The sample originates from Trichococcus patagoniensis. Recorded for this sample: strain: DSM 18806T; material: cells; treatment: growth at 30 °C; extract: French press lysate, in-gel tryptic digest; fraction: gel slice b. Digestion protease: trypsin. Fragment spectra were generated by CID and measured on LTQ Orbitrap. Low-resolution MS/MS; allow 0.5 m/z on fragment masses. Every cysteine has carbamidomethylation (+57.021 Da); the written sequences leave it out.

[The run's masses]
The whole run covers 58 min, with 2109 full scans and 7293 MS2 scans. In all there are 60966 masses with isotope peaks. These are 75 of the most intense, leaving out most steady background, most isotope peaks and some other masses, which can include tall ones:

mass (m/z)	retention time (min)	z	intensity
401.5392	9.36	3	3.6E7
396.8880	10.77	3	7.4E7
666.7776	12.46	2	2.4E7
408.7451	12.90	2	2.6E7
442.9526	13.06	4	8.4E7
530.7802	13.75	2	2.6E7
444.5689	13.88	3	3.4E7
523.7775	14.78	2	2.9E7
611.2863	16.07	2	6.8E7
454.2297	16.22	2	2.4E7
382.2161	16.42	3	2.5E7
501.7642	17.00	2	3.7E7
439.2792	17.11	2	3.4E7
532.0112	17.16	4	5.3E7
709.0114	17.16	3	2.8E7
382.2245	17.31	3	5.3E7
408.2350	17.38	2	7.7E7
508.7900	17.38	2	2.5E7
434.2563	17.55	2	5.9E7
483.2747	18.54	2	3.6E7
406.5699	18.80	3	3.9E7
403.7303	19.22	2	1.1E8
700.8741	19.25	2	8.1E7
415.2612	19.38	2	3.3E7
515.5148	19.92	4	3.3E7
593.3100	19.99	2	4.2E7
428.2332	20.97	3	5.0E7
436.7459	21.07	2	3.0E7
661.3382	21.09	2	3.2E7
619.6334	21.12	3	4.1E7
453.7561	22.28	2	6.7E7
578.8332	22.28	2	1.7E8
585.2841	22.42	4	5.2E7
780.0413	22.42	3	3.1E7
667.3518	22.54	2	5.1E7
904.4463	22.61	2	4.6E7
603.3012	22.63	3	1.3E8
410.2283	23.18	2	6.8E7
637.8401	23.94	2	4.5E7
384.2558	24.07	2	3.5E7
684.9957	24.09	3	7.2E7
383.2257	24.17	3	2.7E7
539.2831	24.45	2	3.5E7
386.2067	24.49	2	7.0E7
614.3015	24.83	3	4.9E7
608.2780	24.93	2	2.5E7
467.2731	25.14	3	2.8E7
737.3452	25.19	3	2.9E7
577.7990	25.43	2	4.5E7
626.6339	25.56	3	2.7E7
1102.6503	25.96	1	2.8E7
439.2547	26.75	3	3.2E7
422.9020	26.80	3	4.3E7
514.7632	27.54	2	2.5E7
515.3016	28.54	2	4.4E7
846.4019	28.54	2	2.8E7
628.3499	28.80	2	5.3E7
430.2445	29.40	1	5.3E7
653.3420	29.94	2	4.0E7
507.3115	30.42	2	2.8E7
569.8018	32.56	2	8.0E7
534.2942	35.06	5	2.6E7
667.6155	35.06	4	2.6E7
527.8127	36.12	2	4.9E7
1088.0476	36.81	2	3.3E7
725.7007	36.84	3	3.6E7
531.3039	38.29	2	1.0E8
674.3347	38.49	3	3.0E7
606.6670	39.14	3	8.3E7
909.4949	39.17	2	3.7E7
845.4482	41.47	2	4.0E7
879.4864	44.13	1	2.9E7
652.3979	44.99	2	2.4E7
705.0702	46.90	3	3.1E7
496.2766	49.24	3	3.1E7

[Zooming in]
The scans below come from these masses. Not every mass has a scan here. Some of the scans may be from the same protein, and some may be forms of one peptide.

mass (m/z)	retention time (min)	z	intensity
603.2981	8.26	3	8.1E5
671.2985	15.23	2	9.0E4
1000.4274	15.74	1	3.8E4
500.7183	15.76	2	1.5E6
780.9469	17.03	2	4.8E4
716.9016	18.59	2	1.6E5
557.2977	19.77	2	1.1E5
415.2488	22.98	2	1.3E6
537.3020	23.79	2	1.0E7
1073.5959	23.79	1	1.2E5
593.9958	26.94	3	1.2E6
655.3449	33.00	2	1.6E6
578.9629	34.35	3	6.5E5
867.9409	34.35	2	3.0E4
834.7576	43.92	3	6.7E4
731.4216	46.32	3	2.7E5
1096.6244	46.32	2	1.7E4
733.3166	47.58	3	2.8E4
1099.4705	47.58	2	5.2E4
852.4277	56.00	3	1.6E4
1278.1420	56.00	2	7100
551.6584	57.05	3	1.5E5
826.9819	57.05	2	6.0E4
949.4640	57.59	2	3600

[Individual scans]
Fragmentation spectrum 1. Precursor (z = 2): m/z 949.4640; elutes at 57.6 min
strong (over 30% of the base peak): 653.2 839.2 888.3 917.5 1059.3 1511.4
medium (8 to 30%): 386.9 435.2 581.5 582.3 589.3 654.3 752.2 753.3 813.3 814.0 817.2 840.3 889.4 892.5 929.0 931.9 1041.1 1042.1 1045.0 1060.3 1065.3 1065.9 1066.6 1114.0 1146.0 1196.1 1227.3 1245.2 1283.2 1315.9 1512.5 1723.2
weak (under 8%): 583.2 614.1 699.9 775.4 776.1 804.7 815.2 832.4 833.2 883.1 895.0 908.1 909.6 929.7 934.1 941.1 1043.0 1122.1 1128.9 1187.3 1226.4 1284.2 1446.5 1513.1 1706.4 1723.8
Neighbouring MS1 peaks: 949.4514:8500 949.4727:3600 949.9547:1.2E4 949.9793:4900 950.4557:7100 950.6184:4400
Matched peaks: 435.2 (y(3)+), 582.3 (y(4)+), 653.2 (y(5)+), 752.2 (y(6)+), 839.2 (y(7)+), 1065.3 (y(9)+), 1511.4 (y(13)+), 813.3 (y(14)++), 892.5 (y(16)++), 386.9 (b(4)+), 833.2 (b(8)+), 1059.3 (b(10)+), 1245.2 (b(12)+), 1723.8 (b(16)+), 934.1 (y(8)-H2O+), 1227.3 (b(12)-H2O+), 1446.5 (b(14)-NH3+), 1706.4 (b(16)-NH3+), 583.2 (y(4)+ isotope), 654.3 (y(5)+ isotope), 753.3 (y(6)+ isotope), 840.3 (y(7)+ isotope), 1060.3 (b(10)+ isotope), 1512.5 (y(13)+ isotope)
Peptide candidates:
1. NSANPMSMILSVAM(+15.99)M(+15.99)LR | 0.99
From: 3-isopropylmalate dehydrogenase (leuB, A0A2T5IAW4)

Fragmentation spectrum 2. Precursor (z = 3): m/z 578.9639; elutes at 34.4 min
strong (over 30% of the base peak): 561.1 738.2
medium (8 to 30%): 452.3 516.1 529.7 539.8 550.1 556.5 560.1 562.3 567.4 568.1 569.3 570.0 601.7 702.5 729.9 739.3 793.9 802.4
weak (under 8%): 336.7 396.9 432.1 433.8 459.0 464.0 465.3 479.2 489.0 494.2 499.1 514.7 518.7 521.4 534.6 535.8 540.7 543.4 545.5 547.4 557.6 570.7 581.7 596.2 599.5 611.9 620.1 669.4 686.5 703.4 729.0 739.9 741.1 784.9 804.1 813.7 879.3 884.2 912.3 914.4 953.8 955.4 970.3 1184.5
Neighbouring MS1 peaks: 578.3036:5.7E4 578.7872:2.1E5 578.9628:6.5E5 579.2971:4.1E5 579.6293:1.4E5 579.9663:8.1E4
Matched peaks: 545.5 (y(9)++), 601.7 (y(10)++), 738.2 (y(13)++), 802.4 (y(14)++), 452.3 (b(8)++), 516.1 (b(5)-NH3+), 793.9 (y(14)-NH3++ or y(14)-H2O++)
Peptide candidates:
1. MQASDIEQVLTDKTR | 0.98
From: Aminotransferase (C8U37_10385, A0A2T5IPI4)

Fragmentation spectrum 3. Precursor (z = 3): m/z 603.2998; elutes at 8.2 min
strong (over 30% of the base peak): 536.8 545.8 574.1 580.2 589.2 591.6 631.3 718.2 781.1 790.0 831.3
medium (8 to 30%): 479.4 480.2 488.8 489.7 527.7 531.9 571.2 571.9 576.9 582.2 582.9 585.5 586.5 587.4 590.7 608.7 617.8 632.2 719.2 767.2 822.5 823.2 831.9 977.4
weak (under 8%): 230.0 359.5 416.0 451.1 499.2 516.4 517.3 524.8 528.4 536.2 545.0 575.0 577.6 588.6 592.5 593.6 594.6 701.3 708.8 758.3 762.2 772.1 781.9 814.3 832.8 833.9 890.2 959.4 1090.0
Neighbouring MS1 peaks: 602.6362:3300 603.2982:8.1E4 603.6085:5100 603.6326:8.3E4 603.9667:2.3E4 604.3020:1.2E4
Matched peaks: 631.3 (y(6)+), 718.2 (y(7)+), 790.0 (y(16)++), 230.0 (b(2)+), 762.2 (b(7)+), 890.2 (b(9)+), 977.4 (b(10)+), 545.8 (b(11)++), 589.2 (b(12)++), 767.2 (b(16)++), 499.2 (y(4)-H2O+), 701.3 (y(7)-NH3+), 814.3 (y(8)-NH3+), 959.4 (b(10)-H2O+), 480.2 (b(10)-H2O++), 536.8 (b(11)-H2O++), 580.2 (b(12)-H2O++), 758.3 (b(16)-H2O++), 822.5 (b(17)-H2O++), 574.1 (y(5)+ or b(5)+), 608.7 (b(13)-H2O++ or y(13)-H2O++), 617.8 (y(13)++ or b(13)++), 831.3 (y(8)+ or b(17)++), 632.2 (y(6)+ isotope), 719.2 (y(7)+ isotope)
Peptide candidates:
1. TQSEKSTAGSLSGGNQQK | 0.99
From: Nucleoside ABC transporter ATP-binding protein (C8U37_10729, A0A2T5ILF6)

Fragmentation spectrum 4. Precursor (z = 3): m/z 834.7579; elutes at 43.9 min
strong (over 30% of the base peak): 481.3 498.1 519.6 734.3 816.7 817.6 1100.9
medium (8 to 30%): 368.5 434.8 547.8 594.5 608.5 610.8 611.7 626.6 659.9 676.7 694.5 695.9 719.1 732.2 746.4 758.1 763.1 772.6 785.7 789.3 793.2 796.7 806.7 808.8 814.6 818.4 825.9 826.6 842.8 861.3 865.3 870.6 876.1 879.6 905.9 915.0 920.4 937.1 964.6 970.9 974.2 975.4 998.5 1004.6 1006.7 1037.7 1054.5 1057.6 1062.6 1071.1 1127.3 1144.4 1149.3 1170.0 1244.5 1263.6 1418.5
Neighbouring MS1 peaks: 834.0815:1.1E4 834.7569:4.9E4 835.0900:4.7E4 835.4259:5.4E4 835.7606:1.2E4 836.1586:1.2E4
Matched peaks: 608.5 (y(5)+), 964.6 (y(9)+), 879.6 (y(17)++), 915.0 (y(18)++), 1071.1 (y(22)++), 1004.6 (b(21)++)
Peptide candidates:
1. M(+15.99)VDGAALAPDAVILANGDSPIFNSK | 0.90
From: Lipid II isoglutaminyl synthase (glutamine-hydrolyzing) subunit MurT (murT, A0A2T5IN84)

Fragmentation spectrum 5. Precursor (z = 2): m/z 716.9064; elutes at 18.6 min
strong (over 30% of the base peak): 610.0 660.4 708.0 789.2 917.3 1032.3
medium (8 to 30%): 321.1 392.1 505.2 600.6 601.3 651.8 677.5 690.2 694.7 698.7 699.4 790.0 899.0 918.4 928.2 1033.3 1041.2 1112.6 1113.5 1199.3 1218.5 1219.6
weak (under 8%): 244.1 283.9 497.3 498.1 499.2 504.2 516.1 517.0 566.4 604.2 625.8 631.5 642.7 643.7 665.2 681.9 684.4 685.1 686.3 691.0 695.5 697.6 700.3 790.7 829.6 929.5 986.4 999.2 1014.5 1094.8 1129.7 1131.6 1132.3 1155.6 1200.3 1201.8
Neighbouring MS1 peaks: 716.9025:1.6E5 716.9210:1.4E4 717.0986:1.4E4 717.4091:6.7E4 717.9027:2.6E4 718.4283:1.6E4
Matched peaks: 321.1 (y(3)+), 392.1 (y(4)+), 505.2 (y(5)+), 604.2 (y(6)+), 789.2 (y(8)+), 917.3 (y(9)+), 1032.3 (y(10)+), 1131.6 (y(11)+), 1218.5 (y(12)+), 610.0 (y(12)++), 660.4 (y(13)++), 516.1 (b(5)+), 928.2 (b(9)+), 1041.2 (b(10)+), 1112.6 (b(11)+), 1199.3 (b(12)+), 1014.5 (y(10)-H2O+), 283.9 (b(3)-H2O+), 600.6 (y(12)-H2O++ or b(12)++), 708.0 (precursor-H2O++), 790.0 (y(8)+ isotope), 918.4 (y(9)+ isotope), 1033.3 (y(10)+ isotope), 1113.5 (b(11)+ isotope), 1200.3 (b(12)+ isotope), 1219.6 (y(12)+ isotope)
Peptide candidates:
1. LTSVDKANVLASSK | 0.99
From: 3-isopropylmalate dehydrogenase (leuB, A0A2T5IAW4)

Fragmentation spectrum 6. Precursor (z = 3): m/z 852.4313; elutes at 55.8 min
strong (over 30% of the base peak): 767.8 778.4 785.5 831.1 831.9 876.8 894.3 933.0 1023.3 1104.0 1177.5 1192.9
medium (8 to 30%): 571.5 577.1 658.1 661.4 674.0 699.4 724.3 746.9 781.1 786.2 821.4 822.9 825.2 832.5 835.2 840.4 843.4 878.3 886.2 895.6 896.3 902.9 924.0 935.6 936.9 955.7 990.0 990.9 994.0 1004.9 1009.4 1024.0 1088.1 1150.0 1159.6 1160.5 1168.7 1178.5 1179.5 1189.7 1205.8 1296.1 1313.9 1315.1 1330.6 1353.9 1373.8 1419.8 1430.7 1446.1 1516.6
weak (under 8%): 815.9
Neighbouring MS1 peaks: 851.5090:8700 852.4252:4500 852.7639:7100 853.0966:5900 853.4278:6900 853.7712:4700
Matched peaks: 785.5 (y(7)+), 1192.9 (y(10)+), 831.9 (y(14)++), 577.1 (b(5)+), 724.3 (b(6)+), 894.3 (b(8)+), 1023.3 (b(9)+), 886.2 (b(15)++), 746.9 (b(13)-H2O++), 876.8 (b(15)-H2O++), 990.0 (y(17)++ or b(17)-H2O++)
Peptide candidates:
1. INTTFFGIEPDQFLM(+15.99)PEIIEGK | 0.90
From: Putative hemin transport system permease protein HrtB (C8U37_1076, A0A2T5ILE9)

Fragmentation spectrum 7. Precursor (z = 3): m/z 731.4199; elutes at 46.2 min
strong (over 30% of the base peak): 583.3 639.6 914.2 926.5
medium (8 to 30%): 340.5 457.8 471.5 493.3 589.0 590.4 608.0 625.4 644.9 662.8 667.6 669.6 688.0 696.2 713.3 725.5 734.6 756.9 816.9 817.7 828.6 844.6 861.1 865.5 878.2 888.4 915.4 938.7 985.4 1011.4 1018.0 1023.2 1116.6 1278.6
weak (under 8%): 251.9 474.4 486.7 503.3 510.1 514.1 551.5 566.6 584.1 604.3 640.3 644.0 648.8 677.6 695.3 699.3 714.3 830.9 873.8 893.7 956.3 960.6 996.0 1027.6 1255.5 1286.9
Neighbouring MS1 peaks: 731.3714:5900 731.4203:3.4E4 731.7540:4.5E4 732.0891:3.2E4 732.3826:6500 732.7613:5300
Matched peaks: 914.2 (y(8)+), 457.8 (y(8)++), 514.1 (y(9)++), 1255.5 (y(11)+), 878.2 (y(15)++), 926.5 (y(16)++), 1011.4 (y(18)++), 696.2 (b(7)+), 583.3 (b(11)++), 1278.6 (b(12)+), 639.6 (b(12)++), 1023.2 (b(19)++), 688.0 (y(6)+ or b(13)++), 725.5 (precursor-H2O+++), 915.4 (y(8)+ isotope)
Peptide candidates:
1. VAGIPEEKLEVLPEITDVIK | 0.99
From: Lipid II isoglutaminyl synthase (glutamine-hydrolyzing) subunit MurT (murT, A0A2T5IN84)

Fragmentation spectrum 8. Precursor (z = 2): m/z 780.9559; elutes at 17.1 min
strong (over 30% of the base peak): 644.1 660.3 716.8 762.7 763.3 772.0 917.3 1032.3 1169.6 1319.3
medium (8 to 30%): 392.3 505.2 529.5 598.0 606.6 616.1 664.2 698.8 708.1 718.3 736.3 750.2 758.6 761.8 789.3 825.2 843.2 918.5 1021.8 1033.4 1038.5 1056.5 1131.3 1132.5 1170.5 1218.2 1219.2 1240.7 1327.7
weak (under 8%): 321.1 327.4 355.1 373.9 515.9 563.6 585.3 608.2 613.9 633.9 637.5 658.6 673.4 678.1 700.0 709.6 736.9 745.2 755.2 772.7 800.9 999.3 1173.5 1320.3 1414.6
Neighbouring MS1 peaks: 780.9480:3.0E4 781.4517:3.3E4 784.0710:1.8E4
Compared with scan 5, the neutral mass is about 128.10 Da heavier. Shared peaks include scan 5's y(3)+, y(4)+, y(5)+, y(8)+, y(9)+, y(10)+, y(11)+ and y(13)++. Moved by the same mass: that scan's b(5)+ to 644.1 (b(6)+ here), b(9)+ to 1056.5 (b(10)+ here), b(10)+ to 1169.6 (b(11)+ here), b(11)+ to 1240.7 (b(12)+ here), b(12)+ to 1327.7 (b(13)+ here).
Matched peaks: 321.1 (y(3)+), 392.3 (y(4)+), 505.2 (y(5)+), 718.3 (y(7)+), 789.3 (y(8)+), 917.3 (y(9)+), 1032.3 (y(10)+), 1131.3 (y(11)+), 1319.3 (y(13)+), 660.3 (y(13)++), 716.8 (y(14)++), 644.1 (b(6)+), 843.2 (b(8)+), 1056.5 (b(10)+), 1169.6 (b(11)+), 585.3 (b(11)++), 1240.7 (b(12)+), 1327.7 (b(13)+), 664.2 (b(13)++), 755.2 (b(7)-NH3+), 1038.5 (b(10)-H2O+), 772.0 (precursor-H2O++), 918.5 (y(9)+ isotope), 1033.4 (y(10)+ isotope), 1132.5 (y(11)+ isotope), 1170.5 (b(11)+ isotope), 1320.3 (y(13)+ isotope)
Peptide candidates:
1. KLTSVDKANVLASSK | 0.99
From: 3-isopropylmalate dehydrogenase (leuB, A0A2T5IAW4)

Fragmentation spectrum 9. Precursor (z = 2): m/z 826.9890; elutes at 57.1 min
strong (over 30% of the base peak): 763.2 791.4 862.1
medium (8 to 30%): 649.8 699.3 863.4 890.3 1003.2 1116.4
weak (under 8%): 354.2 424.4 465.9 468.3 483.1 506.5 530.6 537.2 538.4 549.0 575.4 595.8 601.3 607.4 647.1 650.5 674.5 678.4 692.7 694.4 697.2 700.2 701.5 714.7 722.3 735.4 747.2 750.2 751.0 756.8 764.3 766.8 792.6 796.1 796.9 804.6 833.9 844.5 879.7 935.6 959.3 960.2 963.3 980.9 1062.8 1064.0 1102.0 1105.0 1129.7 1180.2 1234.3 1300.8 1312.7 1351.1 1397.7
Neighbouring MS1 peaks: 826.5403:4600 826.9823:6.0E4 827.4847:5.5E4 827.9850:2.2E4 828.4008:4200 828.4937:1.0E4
Matched peaks: 890.3 (y(8)+), 1003.2 (y(9)+), 1116.4 (y(10)+), 1397.7 (y(13)+), 699.3 (y(13)++), 537.2 (b(6)+), 650.5 (b(7)+), 763.2 (b(8)+), 862.1 (b(9)+), 959.3 (b(10)+), 844.5 (b(9)-H2O+), 1129.7 (b(12)-H2O+), 791.4 (y(7)+ or y(15)++), 764.3 (b(8)+ isotope)
Peptide candidates:
1. ALAPALLLVPGMSLMR | 0.99
From: O-antigen/teichoic acid export membrane protein (C8U37_109143, A0A2T5IKN8)

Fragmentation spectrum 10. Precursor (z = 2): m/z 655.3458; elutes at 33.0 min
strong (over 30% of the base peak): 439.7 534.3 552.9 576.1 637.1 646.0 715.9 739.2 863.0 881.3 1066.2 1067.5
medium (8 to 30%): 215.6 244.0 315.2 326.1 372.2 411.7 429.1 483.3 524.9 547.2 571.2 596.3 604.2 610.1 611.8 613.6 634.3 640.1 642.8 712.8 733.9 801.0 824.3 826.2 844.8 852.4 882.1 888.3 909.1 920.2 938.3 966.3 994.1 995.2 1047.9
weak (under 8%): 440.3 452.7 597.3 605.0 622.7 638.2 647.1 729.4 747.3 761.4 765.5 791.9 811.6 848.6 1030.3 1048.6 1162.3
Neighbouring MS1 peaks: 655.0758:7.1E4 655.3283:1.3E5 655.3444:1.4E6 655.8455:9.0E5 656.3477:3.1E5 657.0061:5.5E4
Matched peaks: 244.0 (y(2)+), 372.2 (y(3)+), 429.1 (y(4)+), 576.1 (y(5)+), 739.2 (y(6)+), 852.4 (y(7)+), 909.1 (y(8)+), 966.3 (y(9)+), 1067.5 (y(10)+), 534.3 (y(10)++), 571.2 (b(6)+), 881.3 (b(8)+), 938.3 (b(9)+), 1066.2 (b(10)+), 1162.3 (y(11)-H2O+), 326.1 (b(3)-H2O+), 920.2 (b(9)-H2O+), 646.0 (precursor-H2O++)
Peptide candidates:
1. ELTGGLYFGQPK | 0.99
From: 3-isopropylmalate dehydrogenase (leuB, A0A2T5IAW4)

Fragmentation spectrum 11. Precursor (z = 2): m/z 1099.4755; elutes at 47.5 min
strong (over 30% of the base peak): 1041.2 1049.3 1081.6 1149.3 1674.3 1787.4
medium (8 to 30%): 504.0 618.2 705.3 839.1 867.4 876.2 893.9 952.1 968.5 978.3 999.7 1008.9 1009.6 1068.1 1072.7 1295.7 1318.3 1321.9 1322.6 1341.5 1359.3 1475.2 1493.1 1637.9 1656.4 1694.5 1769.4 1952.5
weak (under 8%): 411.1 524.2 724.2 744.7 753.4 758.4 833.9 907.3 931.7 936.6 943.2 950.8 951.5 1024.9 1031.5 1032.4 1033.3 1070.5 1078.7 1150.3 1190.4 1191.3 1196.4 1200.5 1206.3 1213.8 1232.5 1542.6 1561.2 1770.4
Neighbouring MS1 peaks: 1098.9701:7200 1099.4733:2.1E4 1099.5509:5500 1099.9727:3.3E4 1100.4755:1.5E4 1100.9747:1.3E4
Matched peaks: 411.1 (y(3)+), 524.2 (y(4)+), 724.2 (y(6)+), 839.1 (y(7)+), 952.1 (y(8)+), 1049.3 (y(9)+), 1322.6 (y(12)+), 1694.5 (y(17)+), 1952.5 (y(20)+), 504.0 (b(6)+), 618.2 (b(8)+), 705.3 (b(9)+), 876.2 (b(11)+), 1149.3 (b(14)+), 1359.3 (b(16)+), 1561.2 (b(18)+), 1674.3 (b(19)+), 1787.4 (b(20)+), 1031.5 (y(9)-H2O+), 1032.4 (y(9)-NH3+), 1341.5 (b(16)-H2O+), 1656.4 (b(19)-H2O+), 1769.4 (b(20)-H2O+), 1150.3 (b(14)+ isotope)
Peptide candidates:
1. MGGSGNGGSGNTGDPLDSILNDY | 0.99
From: PTS system mannose-specific IIC component (C8U37_10882, A0A2T5IL07)

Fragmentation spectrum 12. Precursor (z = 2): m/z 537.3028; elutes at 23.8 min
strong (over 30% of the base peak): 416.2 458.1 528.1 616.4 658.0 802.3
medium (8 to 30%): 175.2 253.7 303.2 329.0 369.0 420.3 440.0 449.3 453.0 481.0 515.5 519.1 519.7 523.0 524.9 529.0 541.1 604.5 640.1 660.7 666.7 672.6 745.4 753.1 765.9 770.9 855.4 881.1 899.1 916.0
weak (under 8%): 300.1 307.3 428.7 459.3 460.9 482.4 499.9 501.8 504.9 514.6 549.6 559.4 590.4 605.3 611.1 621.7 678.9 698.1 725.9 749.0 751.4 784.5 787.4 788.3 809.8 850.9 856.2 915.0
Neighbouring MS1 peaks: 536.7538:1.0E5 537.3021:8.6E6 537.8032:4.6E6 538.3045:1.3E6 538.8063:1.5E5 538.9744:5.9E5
Matched peaks: 175.2 (y(1)+), 303.2 (y(2)+), 416.2 (y(3)+), 515.5 (y(4)+), 616.4 (y(5)+), 745.4 (y(6)+), 802.3 (y(7)+), 501.8 (y(9)++), 329.0 (b(4)+), 458.1 (b(5)+), 559.4 (b(6)+), 658.0 (b(7)+), 784.5 (y(7)-H2O+), 541.1 (b(6)-H2O+), 528.1 (precursor-H2O++)
Peptide candidates:
1. ASIGETVLQR | 0.99
From: Foldase protein PrsA (prsA, A0A2T5IQV6)

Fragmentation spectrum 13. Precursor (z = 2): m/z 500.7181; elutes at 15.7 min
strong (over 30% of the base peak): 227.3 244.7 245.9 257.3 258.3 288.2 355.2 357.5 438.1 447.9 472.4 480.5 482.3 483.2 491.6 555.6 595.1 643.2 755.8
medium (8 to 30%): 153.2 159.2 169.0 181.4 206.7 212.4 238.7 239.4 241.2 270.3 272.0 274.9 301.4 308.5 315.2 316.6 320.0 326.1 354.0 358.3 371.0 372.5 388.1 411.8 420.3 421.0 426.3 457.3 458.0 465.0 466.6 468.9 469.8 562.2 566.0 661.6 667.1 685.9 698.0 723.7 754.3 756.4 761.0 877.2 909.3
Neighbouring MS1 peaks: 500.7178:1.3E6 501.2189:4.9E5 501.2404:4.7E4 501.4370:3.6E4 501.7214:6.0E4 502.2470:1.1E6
Matched peaks: 643.2 (y(5)+), 756.4 (y(6)+), 491.6 (precursor-H2O++)
Peptide candidates:
1. DELYDAM(+15.99)K | 0.90
From: Foldase protein PrsA (prsA, A0A2T5IQV6)

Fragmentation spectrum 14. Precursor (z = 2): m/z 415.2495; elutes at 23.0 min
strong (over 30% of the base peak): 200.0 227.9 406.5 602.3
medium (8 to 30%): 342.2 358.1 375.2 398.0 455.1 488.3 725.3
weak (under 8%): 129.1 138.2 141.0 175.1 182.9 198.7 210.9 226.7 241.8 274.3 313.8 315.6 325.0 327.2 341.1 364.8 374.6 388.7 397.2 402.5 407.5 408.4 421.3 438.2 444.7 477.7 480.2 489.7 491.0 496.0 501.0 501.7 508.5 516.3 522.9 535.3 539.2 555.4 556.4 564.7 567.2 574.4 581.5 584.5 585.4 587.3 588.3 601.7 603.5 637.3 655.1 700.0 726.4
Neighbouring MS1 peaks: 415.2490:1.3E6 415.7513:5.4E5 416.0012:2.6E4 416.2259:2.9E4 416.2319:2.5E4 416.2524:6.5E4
Matched peaks: 175.1 (y(1)+), 274.3 (y(2)+), 375.2 (y(3)+), 488.3 (y(4)+), 602.3 (y(5)+), 227.9 (b(2)+), 342.2 (b(3)+), 455.1 (b(4)+), 585.4 (y(5)-NH3+), 325.0 (b(3)-NH3+), 637.3 (b(6)-H2O+), 200.0 (a(2)+), 358.1 (y(3)-NH3+ or y(6)++), 406.5 (precursor-H2O++), 603.5 (y(5)+ isotope)
Peptide candidates:
1. NLNLTVR | 0.99
From: Nucleoside ABC transporter ATP-binding protein (C8U37_10729, A0A2T5ILF6)

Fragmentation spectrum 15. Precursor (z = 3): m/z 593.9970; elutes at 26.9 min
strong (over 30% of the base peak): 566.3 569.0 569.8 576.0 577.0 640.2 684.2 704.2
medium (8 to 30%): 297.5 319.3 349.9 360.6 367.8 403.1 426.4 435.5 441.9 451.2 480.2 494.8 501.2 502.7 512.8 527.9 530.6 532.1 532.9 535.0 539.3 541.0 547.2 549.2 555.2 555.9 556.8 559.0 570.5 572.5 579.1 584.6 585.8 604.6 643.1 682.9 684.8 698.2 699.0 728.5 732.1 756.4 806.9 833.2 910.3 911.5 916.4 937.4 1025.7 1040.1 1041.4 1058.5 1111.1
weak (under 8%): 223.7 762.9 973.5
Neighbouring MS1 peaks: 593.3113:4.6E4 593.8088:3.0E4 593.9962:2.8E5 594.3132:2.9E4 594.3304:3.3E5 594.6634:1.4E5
Matched peaks: 501.2 (y(4)+), 756.4 (y(7)+), 435.5 (y(8)++), 512.8 (b(9)++), 569.8 (b(10)++), 640.2 (b(12)++), 704.2 (b(13)++)
Peptide candidates:
1. EVDRNPSLLIAAQPTR | 0.70
From: Nucleoside ABC transporter ATP-binding protein (C8U37_10729, A0A2T5ILF6), if the peptide is right

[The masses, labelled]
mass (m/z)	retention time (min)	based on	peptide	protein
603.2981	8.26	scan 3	TQSEKSTAGSLSGGNQQK	Nucleoside ABC transporter ATP-binding protein (A0A2T5ILF6)
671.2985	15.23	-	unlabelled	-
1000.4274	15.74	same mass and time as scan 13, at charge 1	DELYDAM(+15.99)K	prsA
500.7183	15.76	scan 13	DELYDAM(+15.99)K	prsA
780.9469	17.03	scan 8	KLTSVDKANVLASSK	leuB
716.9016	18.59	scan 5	LTSVDKANVLASSK	leuB
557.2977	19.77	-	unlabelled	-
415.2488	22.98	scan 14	NLNLTVR	Nucleoside ABC transporter ATP-binding protein (A0A2T5ILF6)
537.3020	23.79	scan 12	ASIGETVLQR	prsA
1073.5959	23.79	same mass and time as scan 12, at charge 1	ASIGETVLQR	prsA
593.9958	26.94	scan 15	EVDRNPSLLIAAQPTR (uncertain)	Nucleoside ABC transporter ATP-binding protein (A0A2T5ILF6), if the peptide is right
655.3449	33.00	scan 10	ELTGGLYFGQPK	leuB
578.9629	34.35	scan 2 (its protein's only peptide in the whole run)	MQASDIEQVLTDKTR	Aminotransferase (A0A2T5IPI4) (rests on one peptide)
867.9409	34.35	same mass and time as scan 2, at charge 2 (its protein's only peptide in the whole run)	MQASDIEQVLTDKTR	Aminotransferase (A0A2T5IPI4) (rests on one peptide)
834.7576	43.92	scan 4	M(+15.99)VDGAALAPDAVILANGDSPIFNSK	murT
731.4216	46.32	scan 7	VAGIPEEKLEVLPEITDVIK	murT
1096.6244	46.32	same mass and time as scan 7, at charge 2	VAGIPEEKLEVLPEITDVIK	murT
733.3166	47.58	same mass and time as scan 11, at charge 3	MGGSGNGGSGNTGDPLDSILNDY	PTS system mannose-specific IIC component (A0A2T5IL07)
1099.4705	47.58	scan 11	MGGSGNGGSGNTGDPLDSILNDY	PTS system mannose-specific IIC component (A0A2T5IL07)
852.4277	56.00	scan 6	INTTFFGIEPDQFLM(+15.99)PEIIEGK	Putative hemin transport system permease protein HrtB (A0A2T5ILE9)
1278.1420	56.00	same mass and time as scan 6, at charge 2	INTTFFGIEPDQFLM(+15.99)PEIIEGK	Putative hemin transport system permease protein HrtB (A0A2T5ILE9)
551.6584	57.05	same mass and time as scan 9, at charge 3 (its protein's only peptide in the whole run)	ALAPALLLVPGMSLMR	O-antigen/teichoic acid export membrane protein (A0A2T5IKN8) (rests on one peptide)
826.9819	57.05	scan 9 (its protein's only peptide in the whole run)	ALAPALLLVPGMSLMR	O-antigen/teichoic acid export membrane protein (A0A2T5IKN8) (rests on one peptide)
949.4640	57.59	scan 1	NSANPMSMILSVAM(+15.99)M(+15.99)LR	leuB

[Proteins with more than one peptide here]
- Scans 1, 5, 8 and 10: 4 peptides of 3-isopropylmalate dehydrogenase (leuB, A0A2T5IAW4). These scans cover residues 133-144, 179-193 and 284-300 of its 348 residues.
- Scans 3 and 14: 2 peptides of Nucleoside ABC transporter ATP-binding protein (C8U37_10729, A0A2T5ILF6). These scans cover residues 278-284 and 395-412 of its 524 residues. Scan 15 may belong here too.
- Scans 4 and 7: 2 peptides of Lipid II isoglutaminyl synthase (glutamine-hydrolyzing) subunit MurT (murT, A0A2T5IN84). These scans cover residues 154-178 and 394-413 of its 450 residues.
- Scans 12 and 13: 2 peptides of Foldase protein PrsA (prsA, A0A2T5IQV6). These scans cover residues 38-55 of its 321 residues.